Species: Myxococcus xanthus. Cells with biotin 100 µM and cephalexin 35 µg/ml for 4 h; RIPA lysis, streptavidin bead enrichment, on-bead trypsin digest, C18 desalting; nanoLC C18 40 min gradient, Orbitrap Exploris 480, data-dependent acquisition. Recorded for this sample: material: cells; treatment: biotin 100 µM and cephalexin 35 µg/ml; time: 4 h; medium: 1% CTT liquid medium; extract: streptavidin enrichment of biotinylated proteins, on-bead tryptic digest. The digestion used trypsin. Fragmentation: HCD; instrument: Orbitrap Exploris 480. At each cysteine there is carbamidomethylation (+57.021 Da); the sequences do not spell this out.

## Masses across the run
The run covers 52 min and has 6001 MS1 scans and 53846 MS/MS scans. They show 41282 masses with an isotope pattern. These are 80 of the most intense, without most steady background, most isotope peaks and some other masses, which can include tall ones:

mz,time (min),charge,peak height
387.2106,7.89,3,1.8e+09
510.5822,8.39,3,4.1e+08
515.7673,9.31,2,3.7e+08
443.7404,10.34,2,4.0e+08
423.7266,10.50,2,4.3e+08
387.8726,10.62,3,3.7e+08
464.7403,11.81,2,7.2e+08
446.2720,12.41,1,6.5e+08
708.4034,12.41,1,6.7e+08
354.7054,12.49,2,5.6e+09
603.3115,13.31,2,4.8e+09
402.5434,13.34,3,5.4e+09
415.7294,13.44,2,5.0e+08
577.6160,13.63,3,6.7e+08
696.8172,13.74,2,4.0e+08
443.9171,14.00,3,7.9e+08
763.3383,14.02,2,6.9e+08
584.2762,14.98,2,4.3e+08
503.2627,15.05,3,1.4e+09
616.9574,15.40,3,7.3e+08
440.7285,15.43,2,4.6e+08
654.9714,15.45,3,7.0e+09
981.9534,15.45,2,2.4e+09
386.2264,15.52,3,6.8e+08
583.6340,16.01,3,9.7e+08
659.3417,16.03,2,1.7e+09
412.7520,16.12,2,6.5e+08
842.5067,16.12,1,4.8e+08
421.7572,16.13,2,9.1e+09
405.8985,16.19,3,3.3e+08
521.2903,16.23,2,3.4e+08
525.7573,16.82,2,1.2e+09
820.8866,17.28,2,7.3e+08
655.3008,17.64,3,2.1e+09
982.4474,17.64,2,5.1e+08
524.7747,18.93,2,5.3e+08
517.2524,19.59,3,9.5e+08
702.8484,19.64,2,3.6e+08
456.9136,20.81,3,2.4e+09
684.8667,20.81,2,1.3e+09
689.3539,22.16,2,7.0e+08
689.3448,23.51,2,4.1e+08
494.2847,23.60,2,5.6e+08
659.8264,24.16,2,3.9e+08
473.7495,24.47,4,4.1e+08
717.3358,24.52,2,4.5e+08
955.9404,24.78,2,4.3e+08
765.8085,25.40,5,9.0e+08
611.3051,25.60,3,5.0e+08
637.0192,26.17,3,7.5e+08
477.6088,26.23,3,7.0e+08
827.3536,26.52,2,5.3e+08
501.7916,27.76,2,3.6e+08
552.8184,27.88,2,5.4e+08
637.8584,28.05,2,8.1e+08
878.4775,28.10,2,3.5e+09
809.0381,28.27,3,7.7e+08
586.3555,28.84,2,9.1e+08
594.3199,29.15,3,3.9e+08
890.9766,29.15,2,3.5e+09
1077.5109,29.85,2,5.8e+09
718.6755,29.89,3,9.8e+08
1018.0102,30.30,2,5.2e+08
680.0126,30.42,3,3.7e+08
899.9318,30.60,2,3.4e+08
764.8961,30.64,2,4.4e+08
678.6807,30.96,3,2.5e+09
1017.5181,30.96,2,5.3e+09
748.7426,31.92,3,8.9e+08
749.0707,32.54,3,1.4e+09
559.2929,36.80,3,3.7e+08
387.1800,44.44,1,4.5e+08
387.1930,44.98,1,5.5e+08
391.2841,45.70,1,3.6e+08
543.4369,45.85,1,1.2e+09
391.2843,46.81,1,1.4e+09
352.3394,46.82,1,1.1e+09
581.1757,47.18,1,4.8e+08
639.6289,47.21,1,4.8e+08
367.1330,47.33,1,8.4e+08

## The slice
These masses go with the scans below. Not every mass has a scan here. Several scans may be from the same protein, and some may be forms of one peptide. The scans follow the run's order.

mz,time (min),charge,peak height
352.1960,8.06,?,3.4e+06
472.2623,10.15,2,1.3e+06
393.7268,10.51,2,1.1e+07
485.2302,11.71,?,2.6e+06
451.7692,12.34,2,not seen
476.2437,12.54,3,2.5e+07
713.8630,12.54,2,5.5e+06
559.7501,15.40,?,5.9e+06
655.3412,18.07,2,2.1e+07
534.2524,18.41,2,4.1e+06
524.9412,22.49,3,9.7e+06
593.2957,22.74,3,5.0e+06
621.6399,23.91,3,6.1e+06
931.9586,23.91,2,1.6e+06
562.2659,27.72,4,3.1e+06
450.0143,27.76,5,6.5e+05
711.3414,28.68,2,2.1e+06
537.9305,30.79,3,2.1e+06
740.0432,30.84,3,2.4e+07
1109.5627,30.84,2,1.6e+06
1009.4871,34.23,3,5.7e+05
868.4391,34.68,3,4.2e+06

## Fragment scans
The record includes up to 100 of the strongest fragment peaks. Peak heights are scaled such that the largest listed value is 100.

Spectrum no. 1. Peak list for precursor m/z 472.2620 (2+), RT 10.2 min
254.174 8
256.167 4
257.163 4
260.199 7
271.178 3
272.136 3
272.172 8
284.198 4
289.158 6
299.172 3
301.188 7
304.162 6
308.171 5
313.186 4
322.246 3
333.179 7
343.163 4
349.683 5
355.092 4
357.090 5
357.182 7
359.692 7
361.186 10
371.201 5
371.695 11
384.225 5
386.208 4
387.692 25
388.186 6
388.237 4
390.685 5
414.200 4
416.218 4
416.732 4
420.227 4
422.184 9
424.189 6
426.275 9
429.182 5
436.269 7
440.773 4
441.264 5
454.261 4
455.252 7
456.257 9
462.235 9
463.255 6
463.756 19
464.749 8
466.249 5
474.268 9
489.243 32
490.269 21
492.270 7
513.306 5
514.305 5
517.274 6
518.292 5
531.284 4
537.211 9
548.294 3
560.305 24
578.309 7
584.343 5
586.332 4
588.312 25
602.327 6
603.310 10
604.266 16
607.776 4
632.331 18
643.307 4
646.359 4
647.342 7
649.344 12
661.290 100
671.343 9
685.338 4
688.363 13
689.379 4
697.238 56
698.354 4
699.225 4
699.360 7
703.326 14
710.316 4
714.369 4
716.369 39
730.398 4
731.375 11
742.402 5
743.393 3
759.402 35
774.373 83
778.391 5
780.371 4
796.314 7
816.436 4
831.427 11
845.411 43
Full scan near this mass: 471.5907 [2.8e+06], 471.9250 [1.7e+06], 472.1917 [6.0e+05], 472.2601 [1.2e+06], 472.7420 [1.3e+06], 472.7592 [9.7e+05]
What each peak is:
mz,ion
256.167,b3
333.179,y3
371.201,y8-H2O++
371.695,y8-NH3++
384.225,b4
463.255,precursor-H2O++
463.756,precursor-NH3++
560.305,y6
671.343,y7-NH3
688.363,y7
759.402,y8
Call: ALAQAGVDAK [90%]
From: Beta-ketoacyl-acyl carrier protein synthase (MXAN_7353, Q1CVW2)
Further peaks fit a co-eluting peptide: FVCDSCR, 2+, precursor 472.19. Ions: y3 422.184, y4 537.211, y5 697.238, y6 796.314

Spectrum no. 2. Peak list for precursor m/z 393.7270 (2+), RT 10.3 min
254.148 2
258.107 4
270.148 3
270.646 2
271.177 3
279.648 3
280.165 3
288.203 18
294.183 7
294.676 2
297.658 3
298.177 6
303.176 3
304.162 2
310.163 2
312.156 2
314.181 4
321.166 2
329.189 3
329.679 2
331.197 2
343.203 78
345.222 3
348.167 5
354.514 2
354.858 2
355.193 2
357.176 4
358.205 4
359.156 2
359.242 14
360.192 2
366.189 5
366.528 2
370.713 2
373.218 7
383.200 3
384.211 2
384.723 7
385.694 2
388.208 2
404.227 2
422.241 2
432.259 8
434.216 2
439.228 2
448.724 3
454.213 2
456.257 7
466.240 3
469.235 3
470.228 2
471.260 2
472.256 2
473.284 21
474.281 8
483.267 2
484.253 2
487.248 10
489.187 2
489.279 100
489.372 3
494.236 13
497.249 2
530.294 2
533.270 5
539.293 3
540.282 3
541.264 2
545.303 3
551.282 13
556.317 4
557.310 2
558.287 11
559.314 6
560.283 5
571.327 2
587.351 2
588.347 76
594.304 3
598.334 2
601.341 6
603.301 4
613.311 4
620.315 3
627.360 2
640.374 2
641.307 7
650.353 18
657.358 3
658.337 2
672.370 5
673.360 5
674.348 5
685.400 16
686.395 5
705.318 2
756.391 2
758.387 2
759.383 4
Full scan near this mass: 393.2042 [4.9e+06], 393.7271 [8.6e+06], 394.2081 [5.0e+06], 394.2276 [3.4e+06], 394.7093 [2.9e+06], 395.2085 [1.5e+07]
What each peak is:
mz,ion
254.148,internal PVG
271.177,y2-NH3
280.165,b3-H2O
288.203,y2
294.676,y6++
298.177,b3
343.203,y7++
345.222,y3
384.723,precursor-H2O++
432.259,y4
472.256,y5-NH3
489.279,y5
588.347,y6
685.400,y7
Call: TPVGSGIR [99%]
From: Branched-chain keto acid dehydrogenase E1 beta subunit (Q50851)
Further peaks fit a co-eluting peptide: KTQEAM(+15.99)NAIR, 3+, precursor 393.20. Ions: y3 359.242, y4 473.284, b4 487.248, b5 558.287, y5 620.315

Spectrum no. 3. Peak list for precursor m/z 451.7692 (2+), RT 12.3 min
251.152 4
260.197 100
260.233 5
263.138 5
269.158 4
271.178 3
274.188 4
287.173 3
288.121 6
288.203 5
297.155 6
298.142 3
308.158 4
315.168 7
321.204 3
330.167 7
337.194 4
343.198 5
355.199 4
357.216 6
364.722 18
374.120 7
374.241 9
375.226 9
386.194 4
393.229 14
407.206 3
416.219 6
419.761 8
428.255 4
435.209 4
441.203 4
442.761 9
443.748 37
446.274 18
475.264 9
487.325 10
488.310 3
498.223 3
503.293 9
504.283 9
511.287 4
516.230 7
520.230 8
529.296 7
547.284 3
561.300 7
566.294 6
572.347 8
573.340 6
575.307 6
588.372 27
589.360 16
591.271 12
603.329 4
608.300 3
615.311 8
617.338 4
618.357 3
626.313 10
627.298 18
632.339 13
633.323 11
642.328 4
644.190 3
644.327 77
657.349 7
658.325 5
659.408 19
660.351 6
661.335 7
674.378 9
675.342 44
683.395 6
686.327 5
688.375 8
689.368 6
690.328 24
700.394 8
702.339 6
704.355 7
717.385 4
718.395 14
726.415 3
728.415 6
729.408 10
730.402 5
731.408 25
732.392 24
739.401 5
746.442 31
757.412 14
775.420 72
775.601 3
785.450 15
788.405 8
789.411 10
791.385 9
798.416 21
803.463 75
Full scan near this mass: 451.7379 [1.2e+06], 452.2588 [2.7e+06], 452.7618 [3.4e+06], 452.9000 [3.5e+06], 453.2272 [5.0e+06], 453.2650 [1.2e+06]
What each peak is:
mz,ion
287.173,a4
297.155,b4-H2O
315.168,b4
321.204,y6-H2O++
343.198,internal TLQ
357.216,y3-NH3
364.722,y7-H2O++
374.241,y3
393.229,y8-H2O++
416.219,b5
442.761,precursor-H2O++
487.325,y4
511.287,b6-H2O
529.296,b6
588.372,y5
659.408,y6
729.408,y7-NH3
739.401,b8-NH3
746.442,y7
785.450,y8-H2O
803.463,y8
Call: VGSATLQVK [99%]
From: Rhs element Vgr family protein (MXAN_4800, Q1D312)
Further peaks fit a co-eluting peptide: KGETLDLK, 2+, precursor 452.26. Ions: y2 260.197, y3 375.226, y4 488.310, y5 589.360, b6 644.327, y6 718.395, b7 757.412, y7 775.420

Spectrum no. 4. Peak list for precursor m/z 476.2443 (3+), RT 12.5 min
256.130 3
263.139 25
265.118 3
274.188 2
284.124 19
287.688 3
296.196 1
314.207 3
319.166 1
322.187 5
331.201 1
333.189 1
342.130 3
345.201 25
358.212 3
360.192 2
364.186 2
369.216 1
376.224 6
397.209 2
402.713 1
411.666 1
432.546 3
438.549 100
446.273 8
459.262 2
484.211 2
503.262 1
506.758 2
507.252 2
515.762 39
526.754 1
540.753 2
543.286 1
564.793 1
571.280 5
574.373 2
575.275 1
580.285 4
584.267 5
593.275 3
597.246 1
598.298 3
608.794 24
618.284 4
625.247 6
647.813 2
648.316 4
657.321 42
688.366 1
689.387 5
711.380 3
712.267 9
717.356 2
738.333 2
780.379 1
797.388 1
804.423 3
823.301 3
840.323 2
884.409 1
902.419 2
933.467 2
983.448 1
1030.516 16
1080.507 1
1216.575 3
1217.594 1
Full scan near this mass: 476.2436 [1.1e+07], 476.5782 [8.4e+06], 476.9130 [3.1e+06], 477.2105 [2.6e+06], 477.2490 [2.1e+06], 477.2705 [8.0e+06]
What each peak is:
mz,ion
284.124,internal PGE
287.688,y5++
342.130,internal PED
345.201,y6++
369.216,a4
397.209,b4
402.713,y7++
438.549,y12+++
506.758,y9-H2O++
507.252,y9-NH3++
515.762,y9++
540.753,b10++
571.280,y10-H2O++
574.373,y5
580.285,y10++
608.794,y11++
625.247,internal PGEPED
648.316,y12-H2O++
657.321,y12++
689.387,y6
738.333,b7
804.423,y7
933.467,y8
1030.516,y9
1080.507,b10
1216.575,y11
Call: IPGEPEDDRALSK [99%]
From: Branched-chain keto acid dehydrogenase E1 beta subunit (Q50851)

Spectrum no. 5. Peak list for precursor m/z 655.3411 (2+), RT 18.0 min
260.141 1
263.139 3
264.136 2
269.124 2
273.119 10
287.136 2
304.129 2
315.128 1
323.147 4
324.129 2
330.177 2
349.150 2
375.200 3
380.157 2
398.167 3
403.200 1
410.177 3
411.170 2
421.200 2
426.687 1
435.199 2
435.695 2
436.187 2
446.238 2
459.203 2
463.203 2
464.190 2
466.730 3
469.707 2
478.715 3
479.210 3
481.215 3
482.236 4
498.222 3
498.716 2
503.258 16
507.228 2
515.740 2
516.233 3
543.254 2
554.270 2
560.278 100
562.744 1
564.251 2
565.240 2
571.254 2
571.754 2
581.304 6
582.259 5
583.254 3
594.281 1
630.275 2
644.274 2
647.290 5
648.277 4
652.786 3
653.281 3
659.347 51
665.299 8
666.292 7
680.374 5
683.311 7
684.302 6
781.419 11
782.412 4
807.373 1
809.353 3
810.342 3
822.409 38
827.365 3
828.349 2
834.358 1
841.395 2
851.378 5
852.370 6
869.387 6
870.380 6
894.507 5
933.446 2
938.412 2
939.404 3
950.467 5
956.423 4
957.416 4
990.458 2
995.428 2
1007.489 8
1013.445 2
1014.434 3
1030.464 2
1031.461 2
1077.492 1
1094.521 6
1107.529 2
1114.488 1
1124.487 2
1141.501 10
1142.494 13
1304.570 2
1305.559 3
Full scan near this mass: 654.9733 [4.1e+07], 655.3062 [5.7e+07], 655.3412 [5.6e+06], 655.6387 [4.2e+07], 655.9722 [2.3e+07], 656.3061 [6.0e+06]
What each peak is:
mz,ion
398.167,b4-H2O
482.236,y4
581.304,y5
680.374,y6
781.419,y7
894.507,y8
Call: EGTQLTVVSYGR [90%]
From: Branched-chain keto acid dehydrogenase E1 beta subunit (Q50851)
Further peaks fit a co-eluting peptide: NAHSATTWSGQYVGGAEAR, 3+, precursor 654.97. Ions: b3 323.147, y3 375.200, b4 410.177, y4 446.238, b5 481.215, y5 503.258, y6 560.278, b6 582.259, y7 659.347, b7 683.311, y8 822.409, b8 869.387, y9 950.467, b9 956.423, y10 1007.489, b10 1013.445, y11 1094.521, b11 1141.501, b12 1304.570

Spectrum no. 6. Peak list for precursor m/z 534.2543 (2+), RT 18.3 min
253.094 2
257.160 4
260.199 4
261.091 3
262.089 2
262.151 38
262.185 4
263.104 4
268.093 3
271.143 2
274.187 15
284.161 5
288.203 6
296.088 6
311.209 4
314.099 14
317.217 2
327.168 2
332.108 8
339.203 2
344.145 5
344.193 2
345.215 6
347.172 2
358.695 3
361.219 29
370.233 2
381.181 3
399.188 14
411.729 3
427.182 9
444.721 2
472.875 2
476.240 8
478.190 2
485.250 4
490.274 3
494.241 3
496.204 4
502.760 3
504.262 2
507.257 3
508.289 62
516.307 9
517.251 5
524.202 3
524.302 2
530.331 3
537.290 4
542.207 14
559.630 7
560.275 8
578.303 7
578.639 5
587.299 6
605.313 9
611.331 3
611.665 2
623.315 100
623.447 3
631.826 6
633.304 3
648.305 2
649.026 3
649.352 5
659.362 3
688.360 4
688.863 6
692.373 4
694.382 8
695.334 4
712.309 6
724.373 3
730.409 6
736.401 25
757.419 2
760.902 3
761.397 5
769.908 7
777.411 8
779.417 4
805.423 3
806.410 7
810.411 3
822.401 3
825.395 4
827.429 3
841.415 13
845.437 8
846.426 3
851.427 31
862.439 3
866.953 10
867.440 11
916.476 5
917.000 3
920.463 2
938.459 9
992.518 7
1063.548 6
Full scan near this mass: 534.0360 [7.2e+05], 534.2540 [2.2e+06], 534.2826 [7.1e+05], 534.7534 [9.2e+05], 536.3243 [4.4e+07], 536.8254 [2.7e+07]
What each peak is:
mz,ion
262.151,y2
263.104,internal DF
314.099,b3-H2O
332.108,b3
344.145,internal DLD
344.193,y3-NH3
361.219,y3
427.182,b4-H2O
490.274,y4-H2O
508.289,y4
542.207,b5-H2O
623.315,y5
736.401,y6
851.427,y7
938.459,y8
Call: ESDLDFVSR [99%]
From: Rhs element Vgr family protein (MXAN_4800, Q1D312)

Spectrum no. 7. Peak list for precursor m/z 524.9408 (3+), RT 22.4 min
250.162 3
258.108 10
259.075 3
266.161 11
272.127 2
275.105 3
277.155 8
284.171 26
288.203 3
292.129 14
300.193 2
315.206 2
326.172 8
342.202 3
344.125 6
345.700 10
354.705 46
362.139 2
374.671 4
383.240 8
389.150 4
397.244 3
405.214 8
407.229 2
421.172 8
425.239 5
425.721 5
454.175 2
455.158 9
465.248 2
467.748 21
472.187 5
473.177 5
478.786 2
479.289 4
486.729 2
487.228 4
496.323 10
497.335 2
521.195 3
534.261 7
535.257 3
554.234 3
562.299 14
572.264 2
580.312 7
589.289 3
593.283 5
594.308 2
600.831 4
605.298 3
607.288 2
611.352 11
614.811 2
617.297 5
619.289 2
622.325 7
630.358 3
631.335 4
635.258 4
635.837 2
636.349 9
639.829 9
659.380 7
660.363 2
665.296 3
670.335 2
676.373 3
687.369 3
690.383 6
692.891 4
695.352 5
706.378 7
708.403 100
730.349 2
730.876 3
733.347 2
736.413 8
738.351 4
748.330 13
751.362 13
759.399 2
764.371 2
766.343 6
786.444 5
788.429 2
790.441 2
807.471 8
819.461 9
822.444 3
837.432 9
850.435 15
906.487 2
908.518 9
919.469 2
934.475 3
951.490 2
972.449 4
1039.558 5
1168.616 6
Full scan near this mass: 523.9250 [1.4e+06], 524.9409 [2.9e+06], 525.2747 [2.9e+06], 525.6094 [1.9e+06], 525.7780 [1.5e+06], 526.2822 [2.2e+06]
What each peak is:
mz,ion
258.108,internal QE
266.161,y2-H2O
277.155,b2
284.171,y2
292.129,internal YQ
326.172,internal PDI
344.125,internal EMT-H2O
345.700,y6-H2O++
354.705,y6++
362.139,internal EMT
383.240,y3
389.150,internal QEM
405.214,b3
421.172,internal YQE
425.239,internal VPDI
465.248,internal DIVH
496.323,y4
534.261,b4
562.299,internal PDIVH
611.352,y5
639.829,y11-H2O++
665.296,b5
708.403,y6
738.351,a6
748.330,b6-H2O
766.343,b6
790.441,y7-NH3
807.471,y7
908.518,y8
1039.558,y9
Call: IYQEMTVPDIVHK [99%]
From: Rhs element Vgr family protein (MXAN_4800, Q1D312)
Further peaks fit a co-eluting peptide: SLVEM(+15.99)LSAGK, 2+, precursor 525.78. Ions: b3 300.193, y6 622.325, y7 751.362, y8 850.435

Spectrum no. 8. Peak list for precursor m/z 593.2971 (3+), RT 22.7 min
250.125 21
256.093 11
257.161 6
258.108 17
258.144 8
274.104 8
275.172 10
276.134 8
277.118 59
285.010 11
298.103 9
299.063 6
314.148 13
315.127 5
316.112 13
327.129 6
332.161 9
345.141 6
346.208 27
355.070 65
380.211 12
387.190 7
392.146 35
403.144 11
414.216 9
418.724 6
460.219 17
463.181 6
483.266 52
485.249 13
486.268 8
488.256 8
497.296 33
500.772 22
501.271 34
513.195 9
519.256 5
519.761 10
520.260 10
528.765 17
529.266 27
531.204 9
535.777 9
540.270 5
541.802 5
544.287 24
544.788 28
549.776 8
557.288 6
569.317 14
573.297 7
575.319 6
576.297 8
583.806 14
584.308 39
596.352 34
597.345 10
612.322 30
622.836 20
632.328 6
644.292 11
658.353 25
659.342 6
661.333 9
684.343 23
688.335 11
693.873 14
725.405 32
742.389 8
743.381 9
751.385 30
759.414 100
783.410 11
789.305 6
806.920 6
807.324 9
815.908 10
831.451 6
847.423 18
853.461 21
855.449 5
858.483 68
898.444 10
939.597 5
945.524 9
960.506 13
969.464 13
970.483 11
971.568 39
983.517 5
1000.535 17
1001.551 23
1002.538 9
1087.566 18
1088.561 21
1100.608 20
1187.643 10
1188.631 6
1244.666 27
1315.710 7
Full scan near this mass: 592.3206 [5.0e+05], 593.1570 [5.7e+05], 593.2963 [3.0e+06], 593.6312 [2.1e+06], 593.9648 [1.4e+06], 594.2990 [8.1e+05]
What each peak is:
mz,ion
256.093,internal GSE-H2O
257.161,y2-H2O
258.108,internal DAA
258.144,y2-NH3
274.104,internal GSE
275.172,y2
277.118,b2
298.103,internal EDA-H2O
316.112,internal EDA
345.141,internal AGSE
346.208,y3
380.211,y6++
387.190,internal GSEL
392.146,b3
414.216,internal YLH
463.181,b4
483.266,y4
485.249,internal YLHA
541.802,y9-H2O++
596.352,y5
622.836,y11++
658.353,y12++
693.873,y13++
742.389,y6-NH3
751.385,y14++
759.414,y6
789.305,b8-H2O
815.908,y15++
858.483,y7
971.568,y8
1100.608,y9
1187.643,y10
1244.666,y11
1315.710,y12
Call: FEDAAGSELVYLHAQK [99%]
From: Rhs element Vgr family protein (MXAN_4800, Q1D312)

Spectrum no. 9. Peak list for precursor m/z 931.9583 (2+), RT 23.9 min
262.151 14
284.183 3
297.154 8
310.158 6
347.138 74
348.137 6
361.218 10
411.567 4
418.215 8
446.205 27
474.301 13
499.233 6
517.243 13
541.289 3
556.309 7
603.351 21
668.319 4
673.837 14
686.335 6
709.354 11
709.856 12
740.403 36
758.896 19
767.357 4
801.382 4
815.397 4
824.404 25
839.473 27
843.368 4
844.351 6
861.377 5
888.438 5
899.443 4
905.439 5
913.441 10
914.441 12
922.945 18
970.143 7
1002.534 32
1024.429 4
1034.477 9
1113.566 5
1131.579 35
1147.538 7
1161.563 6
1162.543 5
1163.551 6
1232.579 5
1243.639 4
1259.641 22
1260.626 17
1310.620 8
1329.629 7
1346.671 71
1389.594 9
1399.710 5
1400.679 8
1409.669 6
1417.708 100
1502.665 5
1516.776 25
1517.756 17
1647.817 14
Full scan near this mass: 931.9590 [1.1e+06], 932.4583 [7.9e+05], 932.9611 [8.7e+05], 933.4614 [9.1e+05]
What each peak is:
mz,ion
262.151,y2
347.138,b3
361.218,y3
446.205,b4
474.301,y4
499.233,b5-H2O
517.243,b5
603.351,y5
673.837,y11++
709.354,y12++
709.856,y12++ iso1
740.403,y6
758.896,y13++
801.382,b14++
815.397,y14-H2O++
824.404,y14++
839.473,y7
843.368,b8-H2O
844.351,b8-NH3
861.377,b8
888.438,y15++
922.945,precursor-H2O++
1002.534,y8
1024.429,b9
1113.566,y9-H2O
1131.579,y9
1259.641,y10
1329.629,y11-NH3
1346.671,y11
1389.594,b12
1399.710,y12-H2O
1400.679,y12-NH3
1417.708,y12
1516.776,y13
1647.817,y14
Call: SQMVASQEYVHELVSR [99%]
From: Rhs element Vgr family protein (MXAN_4800, Q1D312)

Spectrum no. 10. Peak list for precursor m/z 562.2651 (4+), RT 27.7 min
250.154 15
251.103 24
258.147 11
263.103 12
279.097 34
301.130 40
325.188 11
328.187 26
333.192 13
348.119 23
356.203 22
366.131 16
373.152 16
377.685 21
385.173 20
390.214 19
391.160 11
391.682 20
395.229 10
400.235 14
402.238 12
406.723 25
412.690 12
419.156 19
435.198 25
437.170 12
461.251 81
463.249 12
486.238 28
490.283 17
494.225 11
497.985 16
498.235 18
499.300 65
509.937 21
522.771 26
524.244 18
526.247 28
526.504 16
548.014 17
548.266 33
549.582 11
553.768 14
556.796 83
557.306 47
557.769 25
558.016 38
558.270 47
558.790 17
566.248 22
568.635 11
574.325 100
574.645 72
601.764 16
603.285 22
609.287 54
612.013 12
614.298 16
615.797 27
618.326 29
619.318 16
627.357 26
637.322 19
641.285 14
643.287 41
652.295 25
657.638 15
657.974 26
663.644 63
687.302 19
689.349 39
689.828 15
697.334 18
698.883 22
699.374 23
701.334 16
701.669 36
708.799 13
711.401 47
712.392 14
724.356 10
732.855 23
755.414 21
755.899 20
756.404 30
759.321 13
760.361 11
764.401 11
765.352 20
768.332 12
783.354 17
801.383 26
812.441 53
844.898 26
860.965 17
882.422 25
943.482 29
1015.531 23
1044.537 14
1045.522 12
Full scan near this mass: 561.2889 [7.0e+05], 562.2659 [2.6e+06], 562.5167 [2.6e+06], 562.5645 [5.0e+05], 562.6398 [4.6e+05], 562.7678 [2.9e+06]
What each peak is:
mz,ion
258.147,b3
263.103,internal FD
301.130,internal YH
333.192,y2
356.203,y6++
390.214,y3
391.682,b7++
406.723,y7++
435.198,b8++
461.251,y4
497.985,y17++++
498.235,y17++++ iso1
522.771,y9++
548.014,y19++++
548.266,y19++++ iso1
557.306,y5-NH3
557.769,precursor-H2O++++
558.016,precursor-NH3++++
558.270,b5
566.248,b10++
574.325,y5
601.764,b11++
609.287,y16+++
615.797,y11++
643.287,b12-H2O++
652.295,b12++
663.644,y17+++
701.334,y18+++
701.669,y18+++ iso1
708.799,b13-H2O++
711.401,y6
732.855,y13++
759.321,b14-H2O++
768.332,b14++
801.383,y14++
812.441,y7
844.898,y15++
943.482,y8
1044.537,y9
Call: GSIYHSHSFDATMTHIAGWK [99%]
From: Branched-chain keto acid dehydrogenase E1 beta subunit (Q50851)

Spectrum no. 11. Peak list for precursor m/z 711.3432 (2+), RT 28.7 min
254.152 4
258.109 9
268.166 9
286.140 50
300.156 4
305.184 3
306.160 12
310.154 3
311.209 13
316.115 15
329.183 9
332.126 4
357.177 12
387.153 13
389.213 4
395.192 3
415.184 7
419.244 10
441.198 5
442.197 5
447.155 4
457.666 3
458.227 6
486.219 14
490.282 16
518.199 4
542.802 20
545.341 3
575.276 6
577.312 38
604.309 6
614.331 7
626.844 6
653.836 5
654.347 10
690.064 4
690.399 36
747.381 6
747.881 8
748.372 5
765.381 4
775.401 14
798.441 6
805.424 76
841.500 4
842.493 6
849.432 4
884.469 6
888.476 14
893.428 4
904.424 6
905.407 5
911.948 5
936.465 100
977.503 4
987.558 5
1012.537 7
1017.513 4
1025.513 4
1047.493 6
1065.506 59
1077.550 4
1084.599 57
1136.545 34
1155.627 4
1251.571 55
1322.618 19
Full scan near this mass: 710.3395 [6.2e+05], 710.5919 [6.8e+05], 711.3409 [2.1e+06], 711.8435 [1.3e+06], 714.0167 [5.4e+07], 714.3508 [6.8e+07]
What each peak is:
mz,ion
258.109,internal ADA
286.140,b3
306.160,y2
316.115,internal DAE
329.183,a4
332.126,internal AEM
357.177,b4
387.153,internal ADAE
419.244,y3
447.155,internal DAEM
458.227,a5
486.219,b5
490.282,y4
577.312,y5
690.399,y6
805.424,y7
936.465,y8
1047.493,y9-H2O
1065.506,y9
1136.545,y10
1251.571,y11
1322.618,y12
Call: VADAEMDLSAIMR [99%]
From: DUF507 domain-containing protein (MXAN_2634, Q1D920)
Further peaks fit a co-eluting peptide: LGPAPVISLADVDR, 2+, precursor 711.90. Ions: b3 268.166, y3 389.213, y5 575.276, y8 888.476, y10 1084.599

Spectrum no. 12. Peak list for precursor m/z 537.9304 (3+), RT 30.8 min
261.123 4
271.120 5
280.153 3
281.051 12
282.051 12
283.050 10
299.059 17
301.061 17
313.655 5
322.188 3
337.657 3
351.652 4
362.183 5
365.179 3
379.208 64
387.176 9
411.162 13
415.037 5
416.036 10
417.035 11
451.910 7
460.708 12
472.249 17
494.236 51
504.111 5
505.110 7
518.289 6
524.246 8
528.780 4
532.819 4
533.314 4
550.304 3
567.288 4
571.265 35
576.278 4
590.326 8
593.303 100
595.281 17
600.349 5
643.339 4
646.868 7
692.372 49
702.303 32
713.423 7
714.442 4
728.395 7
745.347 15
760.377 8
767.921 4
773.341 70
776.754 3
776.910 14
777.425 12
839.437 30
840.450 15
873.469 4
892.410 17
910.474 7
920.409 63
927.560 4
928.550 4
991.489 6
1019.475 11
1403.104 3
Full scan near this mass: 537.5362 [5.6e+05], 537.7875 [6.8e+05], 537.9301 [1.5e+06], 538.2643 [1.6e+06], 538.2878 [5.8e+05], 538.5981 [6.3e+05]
What each peak is:
mz,ion
271.120,b2-NH3
322.188,y2
351.652,b6++
362.183,y3-NH3
379.208,y3
387.176,b7++
460.708,b8++
494.236,y4
571.265,b5
576.278,y5-NH3
593.303,y5
692.372,y6
702.303,b6
745.347,a7
773.341,b7
839.437,y7
892.410,a8
910.474,y8
920.409,b8
991.489,a9
1019.475,b9
Call: MRPADMAFVVDGFR [99%]
From: Beta-ketoacyl-acyl carrier protein synthase (MXAN_7353, Q1CVW2)
Further peaks fit a co-eluting peptide: SHADLAPYIDHTLLKPEAR, 4+, precursor 537.54. Ions: b4 411.162, y4 472.249, b5 524.246, b6 595.281, y5 600.349, y8 927.560

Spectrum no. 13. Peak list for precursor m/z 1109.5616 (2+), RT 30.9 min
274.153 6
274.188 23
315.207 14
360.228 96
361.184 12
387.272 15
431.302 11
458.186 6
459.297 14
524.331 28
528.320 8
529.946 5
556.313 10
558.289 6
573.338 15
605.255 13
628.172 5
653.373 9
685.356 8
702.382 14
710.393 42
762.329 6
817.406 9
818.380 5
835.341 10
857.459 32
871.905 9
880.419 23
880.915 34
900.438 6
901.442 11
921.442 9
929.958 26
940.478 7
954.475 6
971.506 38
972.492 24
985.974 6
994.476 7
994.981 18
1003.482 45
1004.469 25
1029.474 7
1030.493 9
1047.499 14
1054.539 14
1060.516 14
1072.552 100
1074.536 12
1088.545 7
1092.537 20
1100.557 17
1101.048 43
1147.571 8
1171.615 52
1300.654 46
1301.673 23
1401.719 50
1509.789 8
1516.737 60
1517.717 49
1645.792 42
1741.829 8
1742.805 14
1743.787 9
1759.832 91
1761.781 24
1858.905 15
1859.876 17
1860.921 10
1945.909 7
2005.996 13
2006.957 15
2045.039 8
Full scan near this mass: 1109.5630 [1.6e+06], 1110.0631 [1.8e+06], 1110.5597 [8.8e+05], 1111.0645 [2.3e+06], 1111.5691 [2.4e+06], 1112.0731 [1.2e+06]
What each peak is:
mz,ion
274.188,y2
360.228,b3
387.272,y3
431.302,a4
458.186,internal VNED
459.297,b4
524.331,y4
556.313,b5-NH3
573.338,b5
653.373,y5
685.356,b6-NH3
702.382,b6
710.393,y6
817.406,b7
857.459,y7
871.905,y15-NH3++
880.419,y15++
880.915,y15++ iso1
900.438,b8-H2O
901.442,b8-NH3
921.442,y16-NH3++
929.958,y16++
954.475,y8-NH3
971.506,y8
994.476,y17-H2O++
994.981,y17-NH3++
1003.482,y17++
1029.474,b9-H2O
1047.499,b9
1054.539,y9-H2O
1072.552,y9
1100.557,precursor-H2O++
1101.048,precursor-NH3++
1171.615,y10
1300.654,y11
1401.719,y12
1516.737,y13
1645.792,y14
1741.829,y15-H2O
1742.805,y15-NH3
1759.832,y15
1858.905,y16
Call: VLFVNEDTEVTNFGEHLVR [99%]
From: Branched-chain keto acid dehydrogenase E1 beta subunit (Q50851)

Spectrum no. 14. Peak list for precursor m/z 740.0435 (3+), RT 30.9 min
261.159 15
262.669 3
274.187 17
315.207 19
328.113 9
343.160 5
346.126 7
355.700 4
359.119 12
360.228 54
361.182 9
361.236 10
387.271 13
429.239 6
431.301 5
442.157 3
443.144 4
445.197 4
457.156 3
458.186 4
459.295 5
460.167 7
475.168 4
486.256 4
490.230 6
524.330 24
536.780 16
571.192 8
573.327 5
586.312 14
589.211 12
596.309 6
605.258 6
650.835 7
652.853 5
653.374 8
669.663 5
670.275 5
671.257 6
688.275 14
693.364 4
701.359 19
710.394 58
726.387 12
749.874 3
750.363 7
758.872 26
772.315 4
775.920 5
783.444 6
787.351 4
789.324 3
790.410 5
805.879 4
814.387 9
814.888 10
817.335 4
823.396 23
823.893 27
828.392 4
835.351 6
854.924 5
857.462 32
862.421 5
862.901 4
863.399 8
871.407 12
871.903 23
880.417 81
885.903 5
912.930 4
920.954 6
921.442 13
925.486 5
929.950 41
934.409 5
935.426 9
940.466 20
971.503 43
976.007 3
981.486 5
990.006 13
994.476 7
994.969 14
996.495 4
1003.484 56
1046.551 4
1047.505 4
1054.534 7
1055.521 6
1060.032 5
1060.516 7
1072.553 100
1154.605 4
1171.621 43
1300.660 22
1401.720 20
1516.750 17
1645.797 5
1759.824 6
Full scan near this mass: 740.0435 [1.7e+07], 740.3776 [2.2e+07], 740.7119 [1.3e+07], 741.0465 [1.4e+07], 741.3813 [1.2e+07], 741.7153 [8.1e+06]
The same neutral mass as scan 13, at another charge and at about the same time. Recurring here: scan 13's y10, y11, y12, y13, y15, y15++, y16++ and y17++.
What each peak is:
mz,ion
261.159,internal LF
262.669,y4++
274.187,y2
328.113,internal EDT-H2O
343.160,internal VNE
346.126,internal EDT
355.700,y6++
359.119,internal NED
360.228,b3
387.271,y3
429.239,y7++
431.301,a4
458.186,internal VNED
459.295,b4
460.167,internal NEDT
475.168,internal EDTE
486.256,y8++
490.230,internal FVNE
524.330,y4
536.780,y9++
586.312,y10++
650.835,y11++
653.374,y5
693.364,y6-NH3
701.359,y12++
710.394,y6
749.874,y13-H2O++
750.363,y13-NH3++
758.872,y13++
814.387,y14-H2O++
814.888,y14-NH3++
823.396,y14++
823.893,y14++ iso1
857.462,y7
871.407,y15-H2O++
871.903,y15-NH3++
880.417,y15++
921.442,y16-NH3++
929.950,y16++
971.503,y8
994.476,y17-H2O++
994.969,y17-NH3++
1003.484,y17++
1047.505,b9
1054.534,y9-H2O
1055.521,y9-NH3
1060.032,y18++
1072.553,y9
1154.605,y10-NH3
1171.621,y10
1300.660,y11
1401.720,y12
1516.750,y13
1759.824,y15
Call: VLFVNEDTEVTNFGEHLVR [99%]
From: Branched-chain keto acid dehydrogenase E1 beta subunit (Q50851)

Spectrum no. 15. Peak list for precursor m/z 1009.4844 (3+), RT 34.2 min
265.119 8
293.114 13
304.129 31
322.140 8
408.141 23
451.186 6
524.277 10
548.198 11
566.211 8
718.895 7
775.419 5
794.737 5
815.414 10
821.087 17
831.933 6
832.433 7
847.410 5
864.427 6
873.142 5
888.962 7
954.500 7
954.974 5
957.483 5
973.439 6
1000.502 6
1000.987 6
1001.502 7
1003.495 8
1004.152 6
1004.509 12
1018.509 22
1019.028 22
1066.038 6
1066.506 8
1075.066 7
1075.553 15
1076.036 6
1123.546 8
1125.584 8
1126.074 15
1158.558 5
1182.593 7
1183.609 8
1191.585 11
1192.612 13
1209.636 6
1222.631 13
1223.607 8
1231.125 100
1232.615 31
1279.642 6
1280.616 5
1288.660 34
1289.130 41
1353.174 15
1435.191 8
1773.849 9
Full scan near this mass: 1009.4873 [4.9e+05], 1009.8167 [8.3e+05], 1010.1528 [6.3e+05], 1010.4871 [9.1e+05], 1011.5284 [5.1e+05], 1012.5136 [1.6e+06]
What each peak is:
mz,ion
265.119,internal TY
293.114,internal YE
304.129,b3-H2O
322.140,b3
408.141,internal YED
451.186,b4
548.198,b5-H2O
566.211,b5
831.933,y14++
832.433,y14++ iso1
973.439,b9-H2O
1003.495,precursor-H2O+++
1018.509,y17++
1066.038,y18-H2O++
1075.066,y18++
1125.584,y19++
1182.593,y20++
1222.631,y21-NH3++
1231.125,y21++
1279.642,y22-H2O++
1288.660,y22++
1353.174,y23++
Call: GTYEDPNTIEMLSDRFNENDLQLIAK [90%]
From: Penicillin-binding protein activator LpoB (lpoB, A0A4Y6AZZ3)

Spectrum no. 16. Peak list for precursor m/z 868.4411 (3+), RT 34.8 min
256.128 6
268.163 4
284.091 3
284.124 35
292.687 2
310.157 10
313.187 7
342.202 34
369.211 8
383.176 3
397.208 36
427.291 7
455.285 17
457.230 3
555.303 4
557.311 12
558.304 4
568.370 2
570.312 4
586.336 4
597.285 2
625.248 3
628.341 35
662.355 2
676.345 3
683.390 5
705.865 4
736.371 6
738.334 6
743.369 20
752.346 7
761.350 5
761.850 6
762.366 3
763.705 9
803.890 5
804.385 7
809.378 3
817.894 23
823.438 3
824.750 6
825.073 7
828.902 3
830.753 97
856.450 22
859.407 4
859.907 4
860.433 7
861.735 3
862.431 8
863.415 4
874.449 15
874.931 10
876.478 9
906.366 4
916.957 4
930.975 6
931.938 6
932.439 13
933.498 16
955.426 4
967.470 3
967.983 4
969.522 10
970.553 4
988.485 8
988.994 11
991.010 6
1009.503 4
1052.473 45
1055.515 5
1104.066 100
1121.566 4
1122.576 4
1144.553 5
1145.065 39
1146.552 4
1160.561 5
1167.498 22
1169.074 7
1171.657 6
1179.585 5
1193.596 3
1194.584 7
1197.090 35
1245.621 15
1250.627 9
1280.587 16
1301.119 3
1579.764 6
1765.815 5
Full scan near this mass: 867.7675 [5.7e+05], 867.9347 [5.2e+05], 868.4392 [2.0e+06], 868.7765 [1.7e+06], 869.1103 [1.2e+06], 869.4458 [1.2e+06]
Against scan 4, this peptide measures about 1176.59 Da heavier. The peaks in common include scan 4's b4 and b7. Moved by the same mass, divided by the ion's charge: that scan's y6++ to 933.498 (y15++ here), y7++ to 991.010 (y16++ here), y9++ to 1104.066 (y18++ here), y11++ to 1197.090 (y20++ here), y12++ to 1245.621 (y21++ here).
What each peak is:
mz,ion
268.163,b3
284.124,internal PGE
342.202,internal LID
369.211,a4
397.208,b4
557.311,y5
597.285,b11++
625.248,internal PGEPED
628.341,y6
662.355,y10++
705.865,y11++
738.334,b7
743.369,y7
809.378,b13-NH3++
817.894,b13++
856.450,y8
862.431,precursor-H2O+++
874.449,b14++
930.975,b15++
933.498,y15++
969.522,y9
988.485,b16++
988.994,b16++ iso1
991.010,y16++
1055.515,y17++
1104.066,y18++
1193.596,b11
1197.090,y20++
1245.621,y21++
1280.587,b12
Call: IPGEPEDDRALSK(+226.08)LIDAPLGDR [85%]
From: Branched-chain keto acid dehydrogenase E1 beta subunit (Q50851)

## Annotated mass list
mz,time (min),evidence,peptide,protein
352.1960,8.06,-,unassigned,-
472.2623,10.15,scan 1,ALAQAGVDAK,Beta-ketoacyl-acyl carrier protein synthase (Q1CVW2)
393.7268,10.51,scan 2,TPVGSGIR,Branched-chain keto acid dehydrogenase E1 beta subunit (Q50851)
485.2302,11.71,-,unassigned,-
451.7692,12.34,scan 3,VGSATLQVK,Rhs element Vgr family protein (Q1D312)
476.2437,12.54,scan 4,IPGEPEDDRALSK,Branched-chain keto acid dehydrogenase E1 beta subunit (Q50851)
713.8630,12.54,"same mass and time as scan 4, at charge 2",IPGEPEDDRALSK,Branched-chain keto acid dehydrogenase E1 beta subunit (Q50851)
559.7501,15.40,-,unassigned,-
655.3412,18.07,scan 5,EGTQLTVVSYGR,Branched-chain keto acid dehydrogenase E1 beta subunit (Q50851)
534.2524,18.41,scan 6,ESDLDFVSR,Rhs element Vgr family protein (Q1D312)
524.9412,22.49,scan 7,IYQEMTVPDIVHK,Rhs element Vgr family protein (Q1D312)
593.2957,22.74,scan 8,FEDAAGSELVYLHAQK,Rhs element Vgr family protein (Q1D312)
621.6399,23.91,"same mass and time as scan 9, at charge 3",SQMVASQEYVHELVSR,Rhs element Vgr family protein (Q1D312)
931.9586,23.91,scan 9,SQMVASQEYVHELVSR,Rhs element Vgr family protein (Q1D312)
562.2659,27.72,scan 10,GSIYHSHSFDATMTHIAGWK,Branched-chain keto acid dehydrogenase E1 beta subunit (Q50851)
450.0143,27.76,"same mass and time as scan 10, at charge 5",GSIYHSHSFDATMTHIAGWK,Branched-chain keto acid dehydrogenase E1 beta subunit (Q50851)
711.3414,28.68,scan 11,VADAEMDLSAIMR,DUF507 domain-containing protein (Q1D920)
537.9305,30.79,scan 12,MRPADMAFVVDGFR,Beta-ketoacyl-acyl carrier protein synthase (Q1CVW2)
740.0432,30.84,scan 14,VLFVNEDTEVTNFGEHLVR,Branched-chain keto acid dehydrogenase E1 beta subunit (Q50851)
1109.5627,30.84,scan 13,VLFVNEDTEVTNFGEHLVR,Branched-chain keto acid dehydrogenase E1 beta subunit (Q50851)
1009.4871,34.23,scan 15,GTYEDPNTIEMLSDRFNENDLQLIAK,lpoB
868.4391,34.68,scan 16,IPGEPEDDRALSK(+226.08)LIDAPLGDR,Branched-chain keto acid dehydrogenase E1 beta subunit (Q50851)

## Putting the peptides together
- Scans 1 and 12: 2 peptides of Beta-ketoacyl-acyl carrier protein synthase (MXAN_7353, Q1CVW2). These scans cover residues 84-93 and 249-262 of its 370 residues.
- Scans 2, 4, 5, 10, 13, 14 and 16: 6 peptides of Branched-chain keto acid dehydrogenase E1 beta subunit (Q50851). These scans cover residues 109-136, 177-198, 224-235 and 280-298 of its 352 residues.
- Scans 3, 6, 7, 8 and 9: 5 peptides of Rhs element Vgr family protein (MXAN_4800, Q1D312). These scans cover residues 119-131, 159-167, 211-226, 496-511 and 716-724 of its 754 residues.